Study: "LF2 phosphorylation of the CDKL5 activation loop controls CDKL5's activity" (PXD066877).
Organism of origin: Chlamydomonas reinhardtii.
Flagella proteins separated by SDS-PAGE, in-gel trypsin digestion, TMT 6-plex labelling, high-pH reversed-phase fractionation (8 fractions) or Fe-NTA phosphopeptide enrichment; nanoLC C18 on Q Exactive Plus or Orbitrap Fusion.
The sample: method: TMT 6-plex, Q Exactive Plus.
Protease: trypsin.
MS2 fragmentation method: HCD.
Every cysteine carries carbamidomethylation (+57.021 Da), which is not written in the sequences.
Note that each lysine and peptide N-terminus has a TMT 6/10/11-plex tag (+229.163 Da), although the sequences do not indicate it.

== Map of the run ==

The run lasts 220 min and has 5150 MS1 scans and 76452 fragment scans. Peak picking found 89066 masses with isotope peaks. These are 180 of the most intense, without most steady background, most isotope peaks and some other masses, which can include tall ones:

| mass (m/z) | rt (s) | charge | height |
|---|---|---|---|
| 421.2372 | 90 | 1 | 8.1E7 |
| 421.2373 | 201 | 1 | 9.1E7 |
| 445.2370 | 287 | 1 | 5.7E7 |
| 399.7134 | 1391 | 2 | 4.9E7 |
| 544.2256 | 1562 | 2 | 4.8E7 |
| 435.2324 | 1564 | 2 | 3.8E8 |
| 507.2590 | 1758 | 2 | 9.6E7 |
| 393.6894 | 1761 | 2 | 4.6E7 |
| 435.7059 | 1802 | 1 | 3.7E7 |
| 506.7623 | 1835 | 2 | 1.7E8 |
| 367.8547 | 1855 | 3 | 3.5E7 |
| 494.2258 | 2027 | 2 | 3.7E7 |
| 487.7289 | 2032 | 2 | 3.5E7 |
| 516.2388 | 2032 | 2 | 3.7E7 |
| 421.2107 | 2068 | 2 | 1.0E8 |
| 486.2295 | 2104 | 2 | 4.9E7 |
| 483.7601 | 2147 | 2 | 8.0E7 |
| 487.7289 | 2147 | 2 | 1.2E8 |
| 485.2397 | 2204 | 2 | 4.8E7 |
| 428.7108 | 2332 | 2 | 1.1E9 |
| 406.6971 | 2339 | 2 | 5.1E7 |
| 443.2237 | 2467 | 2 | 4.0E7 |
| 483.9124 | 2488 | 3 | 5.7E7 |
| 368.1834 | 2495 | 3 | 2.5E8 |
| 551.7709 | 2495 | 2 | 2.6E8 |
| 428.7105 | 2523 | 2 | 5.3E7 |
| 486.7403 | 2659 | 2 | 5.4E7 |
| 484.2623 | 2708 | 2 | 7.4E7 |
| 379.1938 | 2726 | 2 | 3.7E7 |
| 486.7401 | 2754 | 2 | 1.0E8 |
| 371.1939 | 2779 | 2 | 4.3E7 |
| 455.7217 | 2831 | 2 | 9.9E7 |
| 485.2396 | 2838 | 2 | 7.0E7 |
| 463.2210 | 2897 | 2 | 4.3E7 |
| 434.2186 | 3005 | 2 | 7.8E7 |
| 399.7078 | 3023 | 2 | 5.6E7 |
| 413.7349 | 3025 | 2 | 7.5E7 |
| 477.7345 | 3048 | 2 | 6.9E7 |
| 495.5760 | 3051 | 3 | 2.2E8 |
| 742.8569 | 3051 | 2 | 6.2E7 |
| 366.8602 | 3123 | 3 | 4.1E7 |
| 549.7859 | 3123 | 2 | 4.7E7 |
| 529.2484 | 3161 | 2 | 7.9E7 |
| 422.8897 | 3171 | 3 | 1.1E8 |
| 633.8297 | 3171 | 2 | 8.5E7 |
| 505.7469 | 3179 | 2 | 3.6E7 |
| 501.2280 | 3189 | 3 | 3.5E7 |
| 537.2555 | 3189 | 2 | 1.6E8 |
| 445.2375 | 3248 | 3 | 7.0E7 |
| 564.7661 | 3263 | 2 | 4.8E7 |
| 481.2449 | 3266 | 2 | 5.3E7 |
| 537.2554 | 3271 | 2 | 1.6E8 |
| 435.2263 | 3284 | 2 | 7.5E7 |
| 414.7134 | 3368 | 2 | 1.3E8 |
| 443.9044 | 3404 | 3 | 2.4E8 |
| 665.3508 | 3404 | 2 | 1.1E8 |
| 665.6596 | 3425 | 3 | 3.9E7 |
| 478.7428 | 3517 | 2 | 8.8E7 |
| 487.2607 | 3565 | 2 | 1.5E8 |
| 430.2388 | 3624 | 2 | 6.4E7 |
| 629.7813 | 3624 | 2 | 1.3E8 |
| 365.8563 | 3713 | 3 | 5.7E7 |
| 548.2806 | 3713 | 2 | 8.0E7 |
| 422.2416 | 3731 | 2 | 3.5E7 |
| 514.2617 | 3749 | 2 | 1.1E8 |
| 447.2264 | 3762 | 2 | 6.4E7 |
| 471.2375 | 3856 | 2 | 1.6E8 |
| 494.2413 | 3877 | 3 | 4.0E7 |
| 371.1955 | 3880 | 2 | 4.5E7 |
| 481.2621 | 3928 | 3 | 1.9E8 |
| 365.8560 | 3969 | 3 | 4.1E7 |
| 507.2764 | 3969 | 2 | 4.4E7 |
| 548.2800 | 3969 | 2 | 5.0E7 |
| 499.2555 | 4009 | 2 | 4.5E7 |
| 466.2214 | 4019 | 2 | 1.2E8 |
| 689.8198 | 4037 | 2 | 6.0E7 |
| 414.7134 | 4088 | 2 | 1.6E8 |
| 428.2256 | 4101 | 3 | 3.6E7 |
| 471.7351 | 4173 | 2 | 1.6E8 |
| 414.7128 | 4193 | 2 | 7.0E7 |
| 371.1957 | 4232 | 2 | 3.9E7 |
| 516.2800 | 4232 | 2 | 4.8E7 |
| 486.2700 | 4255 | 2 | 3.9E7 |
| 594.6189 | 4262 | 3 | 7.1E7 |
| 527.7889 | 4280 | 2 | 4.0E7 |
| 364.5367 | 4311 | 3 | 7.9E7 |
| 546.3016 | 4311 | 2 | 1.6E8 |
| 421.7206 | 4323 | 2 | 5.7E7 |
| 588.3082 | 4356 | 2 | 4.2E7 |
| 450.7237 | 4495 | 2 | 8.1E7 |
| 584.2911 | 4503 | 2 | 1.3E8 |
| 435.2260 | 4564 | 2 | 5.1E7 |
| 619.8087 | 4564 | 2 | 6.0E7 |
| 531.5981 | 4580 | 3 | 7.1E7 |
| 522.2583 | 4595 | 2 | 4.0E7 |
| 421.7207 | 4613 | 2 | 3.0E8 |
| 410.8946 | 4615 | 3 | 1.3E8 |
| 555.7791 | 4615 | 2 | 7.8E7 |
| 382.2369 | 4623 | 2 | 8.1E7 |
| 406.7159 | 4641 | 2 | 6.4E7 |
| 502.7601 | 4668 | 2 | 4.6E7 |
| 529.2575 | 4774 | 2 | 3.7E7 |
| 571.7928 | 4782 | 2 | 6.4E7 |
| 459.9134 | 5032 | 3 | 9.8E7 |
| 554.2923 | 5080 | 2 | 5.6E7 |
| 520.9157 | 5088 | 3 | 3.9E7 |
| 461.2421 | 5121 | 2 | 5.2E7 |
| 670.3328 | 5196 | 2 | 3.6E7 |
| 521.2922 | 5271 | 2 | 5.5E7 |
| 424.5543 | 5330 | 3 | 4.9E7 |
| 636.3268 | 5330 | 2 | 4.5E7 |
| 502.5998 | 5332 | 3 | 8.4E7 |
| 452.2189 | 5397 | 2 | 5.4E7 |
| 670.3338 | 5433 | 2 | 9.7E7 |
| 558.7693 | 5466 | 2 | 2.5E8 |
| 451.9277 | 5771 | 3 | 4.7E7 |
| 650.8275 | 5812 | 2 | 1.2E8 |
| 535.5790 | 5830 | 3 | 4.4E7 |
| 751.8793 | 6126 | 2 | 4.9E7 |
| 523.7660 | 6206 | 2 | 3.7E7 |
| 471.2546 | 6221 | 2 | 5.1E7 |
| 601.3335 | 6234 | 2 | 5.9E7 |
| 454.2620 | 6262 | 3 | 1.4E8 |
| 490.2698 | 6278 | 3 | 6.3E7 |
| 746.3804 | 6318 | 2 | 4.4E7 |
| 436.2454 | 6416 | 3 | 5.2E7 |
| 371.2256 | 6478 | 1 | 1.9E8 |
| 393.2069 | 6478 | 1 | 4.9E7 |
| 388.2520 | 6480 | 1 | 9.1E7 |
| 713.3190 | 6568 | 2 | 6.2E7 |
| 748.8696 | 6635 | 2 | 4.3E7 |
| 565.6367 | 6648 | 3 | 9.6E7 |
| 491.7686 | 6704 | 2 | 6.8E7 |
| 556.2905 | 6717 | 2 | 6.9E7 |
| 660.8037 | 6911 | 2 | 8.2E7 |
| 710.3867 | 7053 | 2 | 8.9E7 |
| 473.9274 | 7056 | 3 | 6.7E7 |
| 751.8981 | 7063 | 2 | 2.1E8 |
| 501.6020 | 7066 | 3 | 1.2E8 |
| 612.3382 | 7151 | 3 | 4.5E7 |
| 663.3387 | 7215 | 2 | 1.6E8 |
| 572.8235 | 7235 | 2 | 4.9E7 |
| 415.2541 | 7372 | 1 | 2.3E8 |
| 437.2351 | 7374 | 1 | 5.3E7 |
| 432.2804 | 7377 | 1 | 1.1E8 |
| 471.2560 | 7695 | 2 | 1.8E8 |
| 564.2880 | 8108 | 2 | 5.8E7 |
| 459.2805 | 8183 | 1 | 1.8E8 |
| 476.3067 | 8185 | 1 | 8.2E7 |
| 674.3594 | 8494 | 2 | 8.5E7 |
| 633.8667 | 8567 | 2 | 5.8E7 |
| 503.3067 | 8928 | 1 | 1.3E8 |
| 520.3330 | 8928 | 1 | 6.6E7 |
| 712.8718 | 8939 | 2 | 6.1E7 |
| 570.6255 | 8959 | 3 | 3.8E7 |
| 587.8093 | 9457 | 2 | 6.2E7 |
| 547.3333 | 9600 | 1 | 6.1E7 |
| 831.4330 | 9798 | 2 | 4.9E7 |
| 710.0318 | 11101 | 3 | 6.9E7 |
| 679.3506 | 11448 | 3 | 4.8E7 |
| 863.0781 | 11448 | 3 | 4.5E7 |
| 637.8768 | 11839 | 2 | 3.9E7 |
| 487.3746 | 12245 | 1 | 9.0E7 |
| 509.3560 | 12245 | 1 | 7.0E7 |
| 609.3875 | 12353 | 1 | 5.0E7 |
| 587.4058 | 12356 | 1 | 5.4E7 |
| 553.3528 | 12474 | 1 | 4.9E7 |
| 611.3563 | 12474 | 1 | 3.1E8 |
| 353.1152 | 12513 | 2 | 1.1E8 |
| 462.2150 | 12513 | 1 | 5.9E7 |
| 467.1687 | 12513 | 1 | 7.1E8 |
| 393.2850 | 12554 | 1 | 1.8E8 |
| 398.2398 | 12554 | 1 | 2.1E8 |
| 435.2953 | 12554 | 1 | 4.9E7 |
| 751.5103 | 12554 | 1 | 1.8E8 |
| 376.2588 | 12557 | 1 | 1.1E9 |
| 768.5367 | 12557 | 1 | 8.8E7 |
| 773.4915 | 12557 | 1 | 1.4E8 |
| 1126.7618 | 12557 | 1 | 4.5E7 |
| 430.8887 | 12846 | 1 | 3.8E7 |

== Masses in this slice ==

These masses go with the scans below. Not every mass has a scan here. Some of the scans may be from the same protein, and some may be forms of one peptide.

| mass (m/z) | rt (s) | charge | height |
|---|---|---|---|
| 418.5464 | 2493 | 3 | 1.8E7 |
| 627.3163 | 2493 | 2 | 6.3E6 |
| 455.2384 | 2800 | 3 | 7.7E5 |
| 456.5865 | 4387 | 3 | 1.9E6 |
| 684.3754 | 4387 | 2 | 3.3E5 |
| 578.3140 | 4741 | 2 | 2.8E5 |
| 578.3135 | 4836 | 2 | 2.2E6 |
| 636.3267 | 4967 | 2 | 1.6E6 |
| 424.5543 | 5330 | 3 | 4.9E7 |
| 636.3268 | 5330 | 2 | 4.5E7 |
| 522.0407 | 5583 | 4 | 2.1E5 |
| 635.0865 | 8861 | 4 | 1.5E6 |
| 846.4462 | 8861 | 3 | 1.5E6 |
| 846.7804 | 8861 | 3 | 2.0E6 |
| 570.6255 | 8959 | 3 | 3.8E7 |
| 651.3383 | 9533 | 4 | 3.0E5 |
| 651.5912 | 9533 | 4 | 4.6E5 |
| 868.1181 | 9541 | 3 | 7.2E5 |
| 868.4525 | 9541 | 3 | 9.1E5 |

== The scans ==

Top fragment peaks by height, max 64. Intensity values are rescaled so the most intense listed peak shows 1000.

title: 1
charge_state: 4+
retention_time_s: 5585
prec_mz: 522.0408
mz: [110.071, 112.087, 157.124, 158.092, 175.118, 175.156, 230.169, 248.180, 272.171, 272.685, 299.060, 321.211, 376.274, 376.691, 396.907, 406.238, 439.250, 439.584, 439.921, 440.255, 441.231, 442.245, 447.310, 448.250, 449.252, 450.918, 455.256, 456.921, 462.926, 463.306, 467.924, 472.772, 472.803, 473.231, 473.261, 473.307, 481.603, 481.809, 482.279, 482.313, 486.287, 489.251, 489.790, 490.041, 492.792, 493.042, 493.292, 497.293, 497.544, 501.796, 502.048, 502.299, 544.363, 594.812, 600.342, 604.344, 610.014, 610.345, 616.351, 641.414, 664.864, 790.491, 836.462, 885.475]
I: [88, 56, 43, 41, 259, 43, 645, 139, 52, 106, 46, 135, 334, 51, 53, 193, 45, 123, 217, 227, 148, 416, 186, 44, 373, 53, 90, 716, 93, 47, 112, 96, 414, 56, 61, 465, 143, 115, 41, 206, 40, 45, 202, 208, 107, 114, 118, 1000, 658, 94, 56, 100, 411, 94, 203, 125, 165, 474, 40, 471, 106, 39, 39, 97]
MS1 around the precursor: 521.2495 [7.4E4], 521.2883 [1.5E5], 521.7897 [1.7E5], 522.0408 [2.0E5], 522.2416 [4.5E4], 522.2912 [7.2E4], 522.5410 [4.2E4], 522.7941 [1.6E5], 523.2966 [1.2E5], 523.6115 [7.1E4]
Putative peptide: S[Phospho]SSRTKEEPPAK isolated at M+1 (less likely, 25%); else SS[Phospho]SRTKEEPPAK isolated at M+1 (less likely, 10%); else SSS[Phospho]RTKEEPPAK isolated at M+1 (less likely, 10%); else anything else (about even, 55%)
Same sequence; the site is what is uncertain.
Assigned peaks under the best match:
* 112.087 = Imm-R-NH3
* 230.169 = intact tag
* 272.685 = y3^2
* 321.211 = y4^2
* 376.274 = y1
* 447.310 = y2
* 497.293 = prec-H3PO4^4
* 497.544 = prec-H3PO4^4 iso1
* 544.363 = y3
* 616.351 = int KEE
* 641.414 = y4

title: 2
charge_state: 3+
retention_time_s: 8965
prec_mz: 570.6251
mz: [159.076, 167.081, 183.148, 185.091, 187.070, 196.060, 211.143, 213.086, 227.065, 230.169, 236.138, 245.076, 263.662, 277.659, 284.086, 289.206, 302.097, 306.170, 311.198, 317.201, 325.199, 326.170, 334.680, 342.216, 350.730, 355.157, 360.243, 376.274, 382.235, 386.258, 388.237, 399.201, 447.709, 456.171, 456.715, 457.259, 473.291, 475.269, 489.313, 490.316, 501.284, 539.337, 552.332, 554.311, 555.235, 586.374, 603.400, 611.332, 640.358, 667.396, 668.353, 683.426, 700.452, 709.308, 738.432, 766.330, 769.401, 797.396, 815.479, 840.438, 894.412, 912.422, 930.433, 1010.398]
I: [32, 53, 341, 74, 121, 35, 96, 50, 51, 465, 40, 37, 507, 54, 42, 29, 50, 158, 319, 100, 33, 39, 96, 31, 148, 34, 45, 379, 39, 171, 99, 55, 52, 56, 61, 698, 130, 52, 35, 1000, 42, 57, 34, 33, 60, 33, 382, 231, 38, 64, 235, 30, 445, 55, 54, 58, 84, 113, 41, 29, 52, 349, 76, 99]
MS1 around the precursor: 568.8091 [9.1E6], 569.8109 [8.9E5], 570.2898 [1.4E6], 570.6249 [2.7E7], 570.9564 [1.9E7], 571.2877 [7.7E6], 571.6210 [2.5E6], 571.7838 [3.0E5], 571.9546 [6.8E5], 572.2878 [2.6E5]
Putative peptide: SAS[Phospho]PGGEDPLNK (almost certain, 99%)
Assigned peaks:
* 159.076 = int GE-CO
* 183.148 = int PL-CO
* 185.091 = int DP-CO
* 187.070 = int GE
* 211.143 = int PL
* 213.086 = int DP
* 227.065 = int ED-H2O
* 230.169 = intact tag
* 245.076 = int ED
* 284.086 = int GED-H2O
* 289.206 = a1
* 302.097 = int GED
* 317.201 = b1
* 326.170 = int DPL
* 342.216 = y4-NH3^2
* 350.730 = y4^2
* 360.243 = a2
* 376.274 = y1
* 388.237 = b2
* 456.171 = int PGGED
* 457.259 = b3-H3PO4
* 473.291 = y2-NH3
* 490.316 = y2
* 554.311 = b4-H3PO4
* 555.235 = b3
* 586.374 = y3-NH3
* 603.400 = y3
* 611.332 = b5-H3PO4
* 668.353 = b6-H3PO4
* 683.426 = y4-NH3
* 700.452 = y4
* 709.308 = b5
* 766.330 = b6
* 797.396 = b7-H3PO4
* 815.479 = y5
* 912.422 = b8-H3PO4
* 1010.398 = b8

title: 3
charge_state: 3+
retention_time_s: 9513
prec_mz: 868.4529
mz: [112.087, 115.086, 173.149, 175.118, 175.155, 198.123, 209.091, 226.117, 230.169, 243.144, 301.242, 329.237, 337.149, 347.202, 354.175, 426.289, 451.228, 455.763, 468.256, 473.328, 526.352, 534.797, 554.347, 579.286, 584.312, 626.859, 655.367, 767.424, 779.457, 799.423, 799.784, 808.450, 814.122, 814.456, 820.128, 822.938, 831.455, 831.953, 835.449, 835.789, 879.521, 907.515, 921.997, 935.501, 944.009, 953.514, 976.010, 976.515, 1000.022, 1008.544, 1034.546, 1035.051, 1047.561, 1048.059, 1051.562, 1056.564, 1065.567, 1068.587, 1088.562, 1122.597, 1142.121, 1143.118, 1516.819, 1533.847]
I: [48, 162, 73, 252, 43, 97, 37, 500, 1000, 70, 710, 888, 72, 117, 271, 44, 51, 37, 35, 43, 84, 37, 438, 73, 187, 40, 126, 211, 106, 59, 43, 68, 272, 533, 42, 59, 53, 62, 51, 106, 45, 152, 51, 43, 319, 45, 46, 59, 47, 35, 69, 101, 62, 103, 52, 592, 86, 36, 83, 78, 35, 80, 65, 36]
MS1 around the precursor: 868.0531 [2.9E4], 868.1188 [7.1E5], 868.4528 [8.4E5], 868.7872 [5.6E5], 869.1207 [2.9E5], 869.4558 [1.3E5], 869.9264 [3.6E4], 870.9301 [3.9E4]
Putative peptide: VPQPQQPTM[Oxidation]LAGTGIRPGT[Phospho]ATR isolated at M+1 (highly likely, 90%); else VPQPQQPTM[Oxidation]LAGTGIRPGTAT[Phospho]R isolated at M+1 (less likely, 5%)
Same sequence; the site is what is uncertain.
Assigned peaks under the best match:
* 112.087 = Imm-R-NH3
* 175.118 = y1
* 230.169 = intact tag
* 301.242 = a1
* 329.237 = b1
* 347.202 = y3
* 354.175 = int QPQ
* 426.289 = b2
* 451.228 = int PQPQ
* 455.763 = y9-H3PO4^2
* 526.352 = a3
* 534.797 = y11-H3PO4^2
* 554.347 = b3
* 579.286 = int PQPQQ
* 584.312 = y6-H3PO4
* 626.859 = y13-H3PO4^2
* 779.457 = b5
* 799.423 = y16-H3PO4^2
* 835.449 = prec-H3PO4^3
* 835.789 = prec-H3PO4^3 iso1
* 879.521 = a6
* 907.515 = b6
* 976.010 = y19-H3PO4^2
* 976.515 = y19-H3PO4^2 iso1
* 1068.587 = y11-H3PO4
* 1088.562 = y21-H3PO4^2

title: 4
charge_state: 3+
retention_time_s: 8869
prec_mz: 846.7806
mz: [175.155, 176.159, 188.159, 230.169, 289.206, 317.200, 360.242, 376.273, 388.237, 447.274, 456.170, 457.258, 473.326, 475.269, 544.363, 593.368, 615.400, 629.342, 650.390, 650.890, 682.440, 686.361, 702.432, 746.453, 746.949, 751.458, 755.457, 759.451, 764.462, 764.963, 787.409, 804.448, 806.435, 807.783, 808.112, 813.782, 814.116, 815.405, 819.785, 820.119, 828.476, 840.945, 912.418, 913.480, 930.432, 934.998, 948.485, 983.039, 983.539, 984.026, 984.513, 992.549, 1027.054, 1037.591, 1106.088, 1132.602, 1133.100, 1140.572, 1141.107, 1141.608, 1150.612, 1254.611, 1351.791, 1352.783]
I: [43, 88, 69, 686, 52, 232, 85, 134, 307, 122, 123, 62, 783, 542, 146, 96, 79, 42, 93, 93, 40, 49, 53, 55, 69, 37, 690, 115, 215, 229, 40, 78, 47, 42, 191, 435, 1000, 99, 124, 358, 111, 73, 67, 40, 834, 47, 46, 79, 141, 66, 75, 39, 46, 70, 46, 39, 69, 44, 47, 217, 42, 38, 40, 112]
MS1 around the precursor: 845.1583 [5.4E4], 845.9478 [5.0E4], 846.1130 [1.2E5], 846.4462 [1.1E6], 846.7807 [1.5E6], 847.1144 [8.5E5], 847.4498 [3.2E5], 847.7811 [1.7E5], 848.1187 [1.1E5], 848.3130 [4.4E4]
Putative peptide: SASPGGEDPLNKS[Phospho]GSAAPK isolated at M+1 (almost certain, 99%)
Assigned peaks:
* 230.169 = intact tag
* 289.206 = a1
* 317.200 = b1
* 360.242 = a2
* 376.273 = y1
* 388.237 = b2
* 447.274 = a3
* 456.170 = int PGGED
* 457.258 = b3-H2O
* 473.326 = y2
* 475.269 = b3
* 544.363 = y3
* 593.368 = y8-H3PO4^2
* 615.400 = y4
* 629.342 = b5
* 650.390 = y9-H3PO4^2
* 650.890 = y9-H3PO4^2 iso1
* 682.440 = int PLNK
* 686.361 = b6
* 702.432 = y5
* 755.457 = y11-H3PO4^2
* 759.451 = y6
* 787.409 = a7
* 804.448 = y11^2
* 806.435 = b12^2
* 813.782 = prec-H3PO4^3
* 814.116 = prec-H3PO4^3 iso1
* 815.405 = b7
* 828.476 = y7-H3PO4
* 840.945 = b13-H3PO4^2
* 912.418 = b8-H2O
* 930.432 = b8
* 948.485 = b16-H3PO4^2
* 983.039 = y16-H3PO4^2
* 983.539 = y16-H3PO4^2 iso1
* 1140.572 = b10
* 1254.611 = b11

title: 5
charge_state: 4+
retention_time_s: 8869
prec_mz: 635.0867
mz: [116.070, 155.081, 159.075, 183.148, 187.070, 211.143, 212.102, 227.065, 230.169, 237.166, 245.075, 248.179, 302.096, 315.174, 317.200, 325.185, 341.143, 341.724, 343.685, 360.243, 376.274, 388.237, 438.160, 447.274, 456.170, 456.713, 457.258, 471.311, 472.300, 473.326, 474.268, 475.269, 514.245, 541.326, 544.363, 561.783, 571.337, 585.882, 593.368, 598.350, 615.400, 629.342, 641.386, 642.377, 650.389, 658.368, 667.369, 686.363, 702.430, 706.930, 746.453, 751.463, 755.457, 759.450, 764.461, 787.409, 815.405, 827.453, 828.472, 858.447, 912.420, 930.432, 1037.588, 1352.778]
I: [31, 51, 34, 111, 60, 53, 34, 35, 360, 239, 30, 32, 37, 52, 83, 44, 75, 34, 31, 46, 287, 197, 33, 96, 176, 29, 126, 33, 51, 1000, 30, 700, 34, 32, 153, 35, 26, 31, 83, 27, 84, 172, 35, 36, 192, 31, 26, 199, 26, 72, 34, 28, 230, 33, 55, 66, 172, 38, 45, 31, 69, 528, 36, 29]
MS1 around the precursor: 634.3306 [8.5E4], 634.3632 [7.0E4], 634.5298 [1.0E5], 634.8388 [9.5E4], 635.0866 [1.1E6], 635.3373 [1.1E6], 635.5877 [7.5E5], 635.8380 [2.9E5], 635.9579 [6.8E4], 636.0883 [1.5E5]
Relative to scan 2, the neutral mass is about 827.46 Da heavier. Shared peaks include scan 2's b1, b2 and y1.
Putative peptide: SASPGGEDPLNKS[Phospho]GSAAPK (almost certain, 98%)
Assigned peaks:
* 155.081 = int PG
* 159.075 = int AS
* 183.148 = int PL-CO
* 187.070 = int GE
* 211.143 = int PL
* 212.102 = int PGG
* 227.065 = int ED-H2O
* 230.169 = intact tag
* 237.166 = y2^2
* 245.075 = int ED
* 302.096 = int GED
* 317.200 = b1
* 325.185 = int PLN
* 341.143 = int PGGE
* 360.243 = a2
* 376.274 = y1
* 388.237 = b2
* 447.274 = a3
* 456.170 = int PGGED
* 457.258 = b3-H2O
* 473.326 = y2
* 475.269 = b3
* 544.363 = y3
* 593.368 = y8-H3PO4^2
* 615.400 = y4
* 629.342 = b5
* 650.389 = y9-H3PO4^2
* 658.368 = a6
* 686.363 = b6
* 702.430 = y5
* 706.930 = y10-H3PO4^2
* 755.457 = y11-H3PO4^2
* 759.450 = y6
* 787.409 = a7
* 815.405 = b7
* 828.472 = y7-H3PO4
* 912.420 = b8-H2O
* 930.432 = b8

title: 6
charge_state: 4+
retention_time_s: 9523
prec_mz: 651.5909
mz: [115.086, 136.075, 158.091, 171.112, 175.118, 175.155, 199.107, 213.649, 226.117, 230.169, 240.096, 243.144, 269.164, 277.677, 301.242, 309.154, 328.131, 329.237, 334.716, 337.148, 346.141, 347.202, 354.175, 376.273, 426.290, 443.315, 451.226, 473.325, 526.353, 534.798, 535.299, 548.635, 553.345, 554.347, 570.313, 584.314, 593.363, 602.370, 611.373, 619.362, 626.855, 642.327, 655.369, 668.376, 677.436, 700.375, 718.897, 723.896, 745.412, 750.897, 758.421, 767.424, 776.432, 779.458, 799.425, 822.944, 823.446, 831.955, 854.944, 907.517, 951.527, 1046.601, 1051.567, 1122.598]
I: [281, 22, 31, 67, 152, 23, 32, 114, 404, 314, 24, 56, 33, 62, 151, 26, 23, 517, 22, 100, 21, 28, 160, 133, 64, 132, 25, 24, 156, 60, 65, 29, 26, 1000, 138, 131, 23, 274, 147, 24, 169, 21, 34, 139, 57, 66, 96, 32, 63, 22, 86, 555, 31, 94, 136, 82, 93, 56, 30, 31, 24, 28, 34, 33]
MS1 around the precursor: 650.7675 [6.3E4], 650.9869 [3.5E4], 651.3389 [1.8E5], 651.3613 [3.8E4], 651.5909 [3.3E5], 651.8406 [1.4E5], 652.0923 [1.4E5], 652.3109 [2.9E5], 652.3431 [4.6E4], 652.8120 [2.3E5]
Putative peptide: VPQPQQPTM[Oxidation]LAGTGIRPGT[Phospho]ATR isolated at M+1 (more likely than not, 65%); else VPQPQQPTM[Oxidation]LAGT[Phospho]GIRPGTATR isolated at M+1 (less likely, 25%); else VPQPQQPTM[Oxidation]LAGTGIRPGTAT[Phospho]R isolated at M+1 (less likely, 10%)
Same sequence; the site is what is uncertain.
Assigned peaks under the best match:
* 158.091 = y1-NH3
* 171.112 = int GI
* 175.118 = y1
* 199.107 = int PT
* 226.117 = int PQ
* 230.169 = intact tag
* 301.242 = a1
* 328.131 = int PTM[Oxidation]-H2O
* 329.237 = b1
* 346.141 = int PTM[Oxidation]
* 347.202 = y3
* 354.175 = int QPQ
* 426.290 = b2
* 451.226 = int PQPQ
* 526.353 = a3
* 534.798 = y11-H3PO4^2
* 535.299 = y11-H3PO4^2 iso1
* 554.347 = b3
* 570.313 = y12-H3PO4^2
* 584.314 = y6-H3PO4
* 700.375 = y14-H3PO4^2
* 750.897 = y15-H3PO4^2
* 779.458 = b5
* 799.425 = y16-H3PO4^2
* 907.517 = b6

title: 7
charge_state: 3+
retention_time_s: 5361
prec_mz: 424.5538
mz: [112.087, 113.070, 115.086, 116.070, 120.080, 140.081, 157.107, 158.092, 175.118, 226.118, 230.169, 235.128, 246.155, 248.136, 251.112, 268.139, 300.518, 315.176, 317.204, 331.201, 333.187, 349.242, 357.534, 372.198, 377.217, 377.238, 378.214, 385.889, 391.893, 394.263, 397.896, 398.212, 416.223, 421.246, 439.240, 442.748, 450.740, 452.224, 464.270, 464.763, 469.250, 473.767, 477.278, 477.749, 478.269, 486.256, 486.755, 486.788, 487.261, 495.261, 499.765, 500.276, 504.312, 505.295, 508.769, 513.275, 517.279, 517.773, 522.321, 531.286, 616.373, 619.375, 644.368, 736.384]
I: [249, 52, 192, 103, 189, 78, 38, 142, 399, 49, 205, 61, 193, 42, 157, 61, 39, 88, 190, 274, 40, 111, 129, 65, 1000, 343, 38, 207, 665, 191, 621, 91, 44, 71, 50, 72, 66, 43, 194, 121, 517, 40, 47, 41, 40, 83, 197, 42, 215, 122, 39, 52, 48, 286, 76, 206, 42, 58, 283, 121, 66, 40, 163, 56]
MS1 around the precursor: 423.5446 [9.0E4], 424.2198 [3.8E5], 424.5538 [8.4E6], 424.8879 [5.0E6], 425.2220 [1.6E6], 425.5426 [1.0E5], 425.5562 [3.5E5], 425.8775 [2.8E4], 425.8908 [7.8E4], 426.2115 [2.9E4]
Putative peptide: FQRPT[Phospho]SAR (highly likely, 95%)
Assigned peaks:
* 112.087 = Imm-R-NH3
* 120.080 = Imm-F
* 157.107 = y1-H2O
* 158.092 = y1-NH3
* 175.118 = y1
* 230.169 = intact tag
* 246.155 = y2
* 315.176 = y3-H2O
* 331.201 = b3^2
* 333.187 = y3
* 349.242 = a1
* 377.238 = b1
* 391.893 = prec-H3PO4^3
* 416.223 = y4-H3PO4
* 421.246 = b5-H3PO4^2
* 464.763 = b6-H3PO4^2
* 500.276 = b7-H3PO4^2
* 505.295 = b2
* 513.275 = y5-H3PO4
* 644.368 = b3-NH3

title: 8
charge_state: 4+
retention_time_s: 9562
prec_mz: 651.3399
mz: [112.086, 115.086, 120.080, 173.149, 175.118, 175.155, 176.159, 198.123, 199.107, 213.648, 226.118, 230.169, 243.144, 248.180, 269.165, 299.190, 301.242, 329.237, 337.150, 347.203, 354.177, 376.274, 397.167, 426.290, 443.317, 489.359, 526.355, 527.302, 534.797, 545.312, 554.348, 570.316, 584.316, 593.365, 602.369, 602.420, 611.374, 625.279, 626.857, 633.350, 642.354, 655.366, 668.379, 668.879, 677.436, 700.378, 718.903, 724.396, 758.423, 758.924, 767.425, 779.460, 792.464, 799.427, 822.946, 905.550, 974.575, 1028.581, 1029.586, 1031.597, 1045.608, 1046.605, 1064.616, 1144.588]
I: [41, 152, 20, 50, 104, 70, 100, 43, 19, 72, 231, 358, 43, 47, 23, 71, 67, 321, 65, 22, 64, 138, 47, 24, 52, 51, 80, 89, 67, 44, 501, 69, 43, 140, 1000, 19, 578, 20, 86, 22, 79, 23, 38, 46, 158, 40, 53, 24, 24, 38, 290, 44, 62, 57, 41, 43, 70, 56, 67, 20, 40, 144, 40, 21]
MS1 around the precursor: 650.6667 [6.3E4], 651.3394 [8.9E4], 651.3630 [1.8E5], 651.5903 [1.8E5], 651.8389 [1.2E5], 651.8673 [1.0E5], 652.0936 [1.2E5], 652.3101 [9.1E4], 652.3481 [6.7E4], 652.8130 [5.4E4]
Putative peptide: VPQPQQPTM[Oxidation]LAGTGIRPGT[Phospho]ATR (about even, 50%); else VPQPQQPTM[Oxidation]LAGT[Phospho]GIRPGTATR (about even, 40%); else VPQPQQPTM[Oxidation]LAGTGIRPGTAT[Phospho]R (less likely, 5%)
Same sequence; the site is what is uncertain.
Assigned peaks under the best match:
* 112.086 = Imm-R-NH3
* 175.118 = y1
* 230.169 = intact tag
* 301.242 = a1
* 329.237 = b1
* 347.203 = y3
* 354.177 = int QPQ
* 426.290 = b2
* 526.355 = a3
* 534.797 = y11-H3PO4^2
* 554.348 = b3
* 570.316 = y12-H3PO4^2
* 584.316 = y6-H3PO4
* 700.378 = y14-H3PO4^2
* 779.460 = b5
* 799.427 = y16-H3PO4^2

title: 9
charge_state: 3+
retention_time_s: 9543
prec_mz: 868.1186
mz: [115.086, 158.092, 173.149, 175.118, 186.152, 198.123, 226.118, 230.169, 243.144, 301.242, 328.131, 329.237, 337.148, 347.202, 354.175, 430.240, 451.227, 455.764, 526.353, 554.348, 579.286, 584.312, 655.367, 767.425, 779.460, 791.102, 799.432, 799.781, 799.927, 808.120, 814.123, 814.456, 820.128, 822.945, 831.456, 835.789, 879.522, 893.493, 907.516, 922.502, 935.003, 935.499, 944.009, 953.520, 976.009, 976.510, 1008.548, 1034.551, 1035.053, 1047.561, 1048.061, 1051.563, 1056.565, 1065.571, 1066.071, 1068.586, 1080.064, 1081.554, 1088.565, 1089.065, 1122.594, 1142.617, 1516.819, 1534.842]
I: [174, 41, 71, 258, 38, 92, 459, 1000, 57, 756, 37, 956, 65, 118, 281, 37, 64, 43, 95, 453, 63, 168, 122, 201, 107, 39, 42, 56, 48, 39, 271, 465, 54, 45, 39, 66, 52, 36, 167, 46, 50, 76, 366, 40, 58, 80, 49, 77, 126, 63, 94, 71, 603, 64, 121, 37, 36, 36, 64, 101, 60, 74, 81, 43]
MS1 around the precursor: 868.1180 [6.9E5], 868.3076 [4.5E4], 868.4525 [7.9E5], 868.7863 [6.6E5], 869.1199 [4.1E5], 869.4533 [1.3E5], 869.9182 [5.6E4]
Putative peptide: VPQPQQPTM[Oxidation]LAGTGIRPGT[Phospho]ATR (more likely than not, 80%); else VPQPQQPTM[Oxidation]LAGTGIRPGTAT[Phospho]R (less likely, 5%)
Same sequence; the site is what is uncertain.
Assigned peaks under the best match:
* 158.092 = y1-NH3
* 175.118 = y1
* 230.169 = intact tag
* 301.242 = a1
* 329.237 = b1
* 347.202 = y3
* 354.175 = int QPQ
* 430.240 = y4-H3PO4
* 451.227 = int PQPQ
* 455.764 = y9-H3PO4^2
* 526.353 = a3
* 554.348 = b3
* 579.286 = int PQPQQ
* 584.312 = y6-H3PO4
* 779.460 = b5
* 799.432 = y16-H3PO4^2
* 799.927 = y16-H3PO4^2 iso1
* 879.522 = a6
* 907.516 = b6
* 976.009 = y19-H3PO4^2
* 976.510 = y19-H3PO4^2 iso1
* 1068.586 = y11-H3PO4
* 1088.565 = y21-H3PO4^2
* 1089.065 = y21-H3PO4^2 iso1

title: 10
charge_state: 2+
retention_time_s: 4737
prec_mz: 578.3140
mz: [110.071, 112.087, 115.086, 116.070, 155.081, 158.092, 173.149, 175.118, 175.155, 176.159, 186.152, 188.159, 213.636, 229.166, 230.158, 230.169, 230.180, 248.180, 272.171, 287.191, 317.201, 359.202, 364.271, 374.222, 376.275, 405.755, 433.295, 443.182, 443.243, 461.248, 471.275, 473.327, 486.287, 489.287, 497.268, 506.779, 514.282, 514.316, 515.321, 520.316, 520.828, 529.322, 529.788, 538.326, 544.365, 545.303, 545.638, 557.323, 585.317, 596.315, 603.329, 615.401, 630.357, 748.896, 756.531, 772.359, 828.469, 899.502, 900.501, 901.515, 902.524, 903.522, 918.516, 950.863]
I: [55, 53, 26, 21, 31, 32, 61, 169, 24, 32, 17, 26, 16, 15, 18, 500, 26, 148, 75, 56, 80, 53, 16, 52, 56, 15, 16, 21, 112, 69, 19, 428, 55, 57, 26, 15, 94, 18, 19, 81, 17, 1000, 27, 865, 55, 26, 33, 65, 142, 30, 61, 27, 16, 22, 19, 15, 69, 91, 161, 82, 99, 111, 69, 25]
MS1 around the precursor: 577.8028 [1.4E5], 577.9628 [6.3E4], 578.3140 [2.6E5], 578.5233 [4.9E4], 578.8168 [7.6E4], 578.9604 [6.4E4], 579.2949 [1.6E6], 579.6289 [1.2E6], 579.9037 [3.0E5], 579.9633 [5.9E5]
Relative to scan 5, the neutral mass is about 1381.70 Da lighter. Recurring here: scan 5's b1, y1, y2, y3 and y4.
Putative peptide: SGS[Phospho]AAPK (almost certain, 99%)
Assigned peaks:
* 230.169 = intact tag
* 317.201 = b1
* 374.222 = b2
* 376.275 = y1
* 443.243 = b3-H3PO4
* 473.327 = y2
* 514.282 = b4-H3PO4
* 529.322 = prec-H3PO4^2
* 544.365 = y3
* 585.317 = b5-H3PO4
* 615.401 = y4

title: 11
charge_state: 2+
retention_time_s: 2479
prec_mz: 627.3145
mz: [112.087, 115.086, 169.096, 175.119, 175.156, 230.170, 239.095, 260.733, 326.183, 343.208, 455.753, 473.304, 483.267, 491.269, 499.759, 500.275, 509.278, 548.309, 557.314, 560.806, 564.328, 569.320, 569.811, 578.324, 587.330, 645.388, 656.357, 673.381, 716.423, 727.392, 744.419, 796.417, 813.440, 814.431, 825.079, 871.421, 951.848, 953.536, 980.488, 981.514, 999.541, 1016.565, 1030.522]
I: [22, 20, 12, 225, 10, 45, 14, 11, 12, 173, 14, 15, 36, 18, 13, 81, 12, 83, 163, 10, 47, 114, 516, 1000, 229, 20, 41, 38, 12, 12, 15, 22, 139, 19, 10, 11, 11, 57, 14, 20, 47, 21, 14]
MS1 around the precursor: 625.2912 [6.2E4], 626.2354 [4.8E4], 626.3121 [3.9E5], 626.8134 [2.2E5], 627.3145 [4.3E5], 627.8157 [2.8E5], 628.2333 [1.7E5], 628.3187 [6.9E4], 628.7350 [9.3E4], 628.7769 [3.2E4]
Putative peptide: SRAEAS[Phospho]PAR (highly likely, 95%)
Assigned peaks:
* 112.087 = Imm-R-NH3
* 169.096 = int PA
* 175.119 = y1
* 230.170 = intact tag
* 326.183 = y3-NH3
* 343.208 = y3
* 455.753 = b7-H3PO4^2
* 473.304 = b2
* 483.267 = y5-H3PO4
* 491.269 = b8-H3PO4^2
* 578.324 = prec-H3PO4^2
* 645.388 = a4
* 656.357 = b4-NH3
* 673.381 = b4
* 716.423 = a5
* 727.392 = b5-NH3
* 744.419 = b5
* 813.440 = b6-H3PO4

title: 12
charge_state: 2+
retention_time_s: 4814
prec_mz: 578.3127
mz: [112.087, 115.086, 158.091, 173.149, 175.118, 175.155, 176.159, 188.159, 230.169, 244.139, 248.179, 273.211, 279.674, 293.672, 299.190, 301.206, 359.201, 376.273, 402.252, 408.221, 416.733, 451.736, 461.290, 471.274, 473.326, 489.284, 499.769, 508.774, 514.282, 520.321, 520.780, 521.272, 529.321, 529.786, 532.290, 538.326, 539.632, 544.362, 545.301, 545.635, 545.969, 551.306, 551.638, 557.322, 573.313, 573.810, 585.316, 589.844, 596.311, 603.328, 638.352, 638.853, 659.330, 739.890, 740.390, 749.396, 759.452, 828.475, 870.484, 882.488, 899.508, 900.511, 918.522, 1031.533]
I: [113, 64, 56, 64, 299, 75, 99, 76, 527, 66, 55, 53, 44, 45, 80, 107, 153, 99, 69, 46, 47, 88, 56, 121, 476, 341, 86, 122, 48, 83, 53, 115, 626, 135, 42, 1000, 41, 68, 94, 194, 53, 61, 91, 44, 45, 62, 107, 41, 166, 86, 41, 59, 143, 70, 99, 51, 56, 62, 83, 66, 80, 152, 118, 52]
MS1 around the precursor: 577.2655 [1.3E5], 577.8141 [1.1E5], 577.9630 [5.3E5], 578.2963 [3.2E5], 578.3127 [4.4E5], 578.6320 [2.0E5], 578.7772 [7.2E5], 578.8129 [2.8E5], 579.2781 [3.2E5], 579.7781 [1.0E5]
The same precursor as scan 10. A modification may sit on another residue here, which would move the fragments between the two sites. The peaks in common include scan 10's y1, y2 and y3.
Putative peptide: S[Phospho]GSAAPK (almost certain, 98%)
Assigned peaks:
* 230.169 = intact tag
* 376.273 = y1
* 473.326 = y2
* 514.282 = b4-H3PO4
* 529.321 = prec-H3PO4^2
* 544.362 = y3
* 585.316 = b5-H3PO4
* 759.452 = y6

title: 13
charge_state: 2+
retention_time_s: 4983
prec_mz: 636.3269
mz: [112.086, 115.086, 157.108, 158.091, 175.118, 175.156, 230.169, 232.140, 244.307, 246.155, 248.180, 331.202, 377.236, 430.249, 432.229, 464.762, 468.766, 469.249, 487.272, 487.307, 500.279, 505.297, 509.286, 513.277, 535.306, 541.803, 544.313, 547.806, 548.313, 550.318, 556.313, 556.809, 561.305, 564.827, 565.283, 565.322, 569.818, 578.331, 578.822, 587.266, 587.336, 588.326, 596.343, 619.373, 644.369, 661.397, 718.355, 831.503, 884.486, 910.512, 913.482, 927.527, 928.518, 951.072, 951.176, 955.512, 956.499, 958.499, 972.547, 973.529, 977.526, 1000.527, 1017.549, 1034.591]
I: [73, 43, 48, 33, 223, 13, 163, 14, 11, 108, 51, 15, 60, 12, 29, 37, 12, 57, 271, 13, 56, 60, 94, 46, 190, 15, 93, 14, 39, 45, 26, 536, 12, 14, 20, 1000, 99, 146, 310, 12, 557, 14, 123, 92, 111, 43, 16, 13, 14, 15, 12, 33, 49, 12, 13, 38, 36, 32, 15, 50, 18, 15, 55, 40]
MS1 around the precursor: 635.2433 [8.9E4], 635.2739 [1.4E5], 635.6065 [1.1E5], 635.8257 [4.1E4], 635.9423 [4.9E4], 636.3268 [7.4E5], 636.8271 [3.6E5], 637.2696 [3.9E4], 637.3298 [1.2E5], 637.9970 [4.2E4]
Putative peptide: FQRPTS[Phospho]AR (less likely, 35%); else FQRPT[Phospho]SAR (less likely, 30%); else anything else (less likely, 35%)
Same sequence; the site is what is uncertain.
Assigned peaks under the best match:
* 112.086 = Imm-R-NH3
* 157.108 = y1-H2O
* 158.091 = y1-NH3
* 175.118 = y1
* 230.169 = intact tag
* 246.155 = y2
* 377.236 = b1
* 430.249 = b5^2
* 464.762 = b6-H3PO4^2
* 500.279 = b7-H3PO4^2
* 505.297 = b2
* 513.277 = y5-H3PO4
* 587.336 = prec-H3PO4^2
* 644.369 = b3-NH3
* 661.397 = b3
* 928.518 = b6-H3PO4

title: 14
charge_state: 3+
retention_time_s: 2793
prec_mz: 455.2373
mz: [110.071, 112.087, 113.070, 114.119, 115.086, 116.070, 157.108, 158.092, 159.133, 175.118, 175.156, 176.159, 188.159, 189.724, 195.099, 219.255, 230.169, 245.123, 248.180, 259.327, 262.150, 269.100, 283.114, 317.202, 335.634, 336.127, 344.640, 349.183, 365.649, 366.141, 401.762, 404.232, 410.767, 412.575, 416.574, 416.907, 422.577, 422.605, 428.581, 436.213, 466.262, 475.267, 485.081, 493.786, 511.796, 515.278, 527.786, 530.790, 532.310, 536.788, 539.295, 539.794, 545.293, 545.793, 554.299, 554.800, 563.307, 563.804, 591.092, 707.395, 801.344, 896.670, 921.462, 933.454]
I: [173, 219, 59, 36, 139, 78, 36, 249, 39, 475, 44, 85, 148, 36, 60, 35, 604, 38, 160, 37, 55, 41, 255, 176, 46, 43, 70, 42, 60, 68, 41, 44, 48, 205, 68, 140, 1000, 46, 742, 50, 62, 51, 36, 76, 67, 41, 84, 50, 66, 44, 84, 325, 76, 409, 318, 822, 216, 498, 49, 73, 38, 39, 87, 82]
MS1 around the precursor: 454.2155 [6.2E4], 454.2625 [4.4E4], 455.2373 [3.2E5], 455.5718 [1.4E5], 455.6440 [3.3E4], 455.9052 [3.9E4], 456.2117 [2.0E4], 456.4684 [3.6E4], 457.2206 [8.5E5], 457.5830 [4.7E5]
Putative peptide: SSS[Phospho]KSSSR (more likely than not, 80%); else SS[Phospho]SKSSSR (less likely, 5%); else anything else (less likely, 15%)
Same sequence; the site is what is uncertain.
Assigned peaks under the best match:
* 112.087 = Imm-R-NH3
* 157.108 = y1-H2O
* 158.092 = y1-NH3
* 175.118 = y1
* 230.169 = intact tag
* 245.123 = y2-NH3
* 262.150 = y2
* 317.202 = b1
* 349.183 = y3
* 404.232 = b2
* 422.577 = prec-H3PO4^3
* 436.213 = y4
* 475.267 = y7-H3PO4^2

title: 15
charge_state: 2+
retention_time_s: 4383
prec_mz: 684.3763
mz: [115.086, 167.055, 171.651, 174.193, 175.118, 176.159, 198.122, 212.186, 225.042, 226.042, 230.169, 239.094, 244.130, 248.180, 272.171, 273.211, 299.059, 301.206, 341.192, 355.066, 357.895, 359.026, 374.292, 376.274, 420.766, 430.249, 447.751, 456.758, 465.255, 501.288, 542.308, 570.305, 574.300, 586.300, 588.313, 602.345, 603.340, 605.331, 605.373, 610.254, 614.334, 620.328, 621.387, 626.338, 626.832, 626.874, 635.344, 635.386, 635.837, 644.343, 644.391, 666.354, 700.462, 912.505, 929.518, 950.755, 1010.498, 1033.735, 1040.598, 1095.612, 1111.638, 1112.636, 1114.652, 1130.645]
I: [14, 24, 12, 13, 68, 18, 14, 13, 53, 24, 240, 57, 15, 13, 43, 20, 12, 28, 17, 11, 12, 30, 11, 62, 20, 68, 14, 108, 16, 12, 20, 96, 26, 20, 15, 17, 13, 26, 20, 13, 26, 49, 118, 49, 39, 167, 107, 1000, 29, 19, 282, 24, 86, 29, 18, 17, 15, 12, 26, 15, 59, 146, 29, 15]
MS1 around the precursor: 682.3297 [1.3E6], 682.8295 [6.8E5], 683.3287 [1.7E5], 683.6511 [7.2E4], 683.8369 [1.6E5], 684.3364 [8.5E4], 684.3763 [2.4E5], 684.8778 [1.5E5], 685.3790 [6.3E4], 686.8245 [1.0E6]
Putative peptide: AEAS[Phospho]PARK (highly likely, 95%)
Assigned peaks:
* 230.169 = intact tag
* 273.211 = a1
* 301.206 = b1
* 376.274 = y1
* 420.766 = y6-H3PO4^2
* 430.249 = b2
* 447.751 = b7-H3PO4^2
* 501.288 = b3
* 570.305 = b4-H3PO4
* 635.386 = prec-H3PO4^2
* 700.462 = y4

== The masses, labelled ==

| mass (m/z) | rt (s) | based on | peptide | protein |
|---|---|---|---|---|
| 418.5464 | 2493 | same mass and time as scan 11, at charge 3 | SRAEAS[Phospho]PAR | TRAF3-interacting protein 1 (A8JBY2) |
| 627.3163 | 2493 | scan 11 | SRAEAS[Phospho]PAR | TRAF3-interacting protein 1 (A8JBY2) |
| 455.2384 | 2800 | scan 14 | SSS[Phospho]KSSSR (site uncertain) | TRAF3-interacting protein 1 (A8JBY2) |
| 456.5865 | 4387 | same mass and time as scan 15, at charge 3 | AEAS[Phospho]PARK | TRAF3-interacting protein 1 (A8JBY2) |
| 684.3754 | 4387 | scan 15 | AEAS[Phospho]PARK | TRAF3-interacting protein 1 (A8JBY2) |
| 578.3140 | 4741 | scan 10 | SGS[Phospho]AAPK | TRAF3-interacting protein 1 (A8JBY2) |
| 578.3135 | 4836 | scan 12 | S[Phospho]GSAAPK | TRAF3-interacting protein 1 (A8JBY2) |
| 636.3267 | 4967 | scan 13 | FQRPTS[Phospho]AR (only a guess) | TRAF3-interacting protein 1 (A8JBY2), if the peptide is right |
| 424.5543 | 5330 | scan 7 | FQRPT[Phospho]SAR | TRAF3-interacting protein 1 (A8JBY2) |
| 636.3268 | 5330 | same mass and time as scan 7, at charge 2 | FQRPT[Phospho]SAR | TRAF3-interacting protein 1 (A8JBY2) |
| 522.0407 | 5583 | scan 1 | S[Phospho]SSRTKEEPPAK isolated at M+1 (only a guess) | TRAF3-interacting protein 1 (A8JBY2), if the peptide is right |
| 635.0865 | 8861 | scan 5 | SASPGGEDPLNKS[Phospho]GSAAPK | TRAF3-interacting protein 1 (A8JBY2) |
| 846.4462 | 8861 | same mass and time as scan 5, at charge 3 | SASPGGEDPLNKS[Phospho]GSAAPK | TRAF3-interacting protein 1 (A8JBY2) |
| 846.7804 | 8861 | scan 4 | SASPGGEDPLNKS[Phospho]GSAAPK isolated at M+1 | TRAF3-interacting protein 1 (A8JBY2) |
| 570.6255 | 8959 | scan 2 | SAS[Phospho]PGGEDPLNK | TRAF3-interacting protein 1 (A8JBY2) |
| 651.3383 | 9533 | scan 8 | VPQPQQPTM[Oxidation]LAGTGIRPGT[Phospho]ATR (site uncertain) | TRAF3-interacting protein 1 (A8JBY2) |
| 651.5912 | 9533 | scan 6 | VPQPQQPTM[Oxidation]LAGTGIRPGT[Phospho]ATR isolated at M+1 (site uncertain) | TRAF3-interacting protein 1 (A8JBY2) |
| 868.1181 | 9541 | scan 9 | VPQPQQPTM[Oxidation]LAGTGIRPGT[Phospho]ATR (site uncertain) | TRAF3-interacting protein 1 (A8JBY2) |
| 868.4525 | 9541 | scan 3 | VPQPQQPTM[Oxidation]LAGTGIRPGT[Phospho]ATR isolated at M+1 (site uncertain) | TRAF3-interacting protein 1 (A8JBY2) |

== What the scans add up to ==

- Scans 2, 3, 4, 5, 6, 7, 8, 9, 10, 11, 12, 14 and 15: 8 peptides of TRAF3-interacting protein 1 (CHLRE_11g467739v5, A8JBY2). These scans cover residues 165-174, 185-192, 241-267 and 273-294 of its 510 residues. Scans 1 and 13 may belong here too.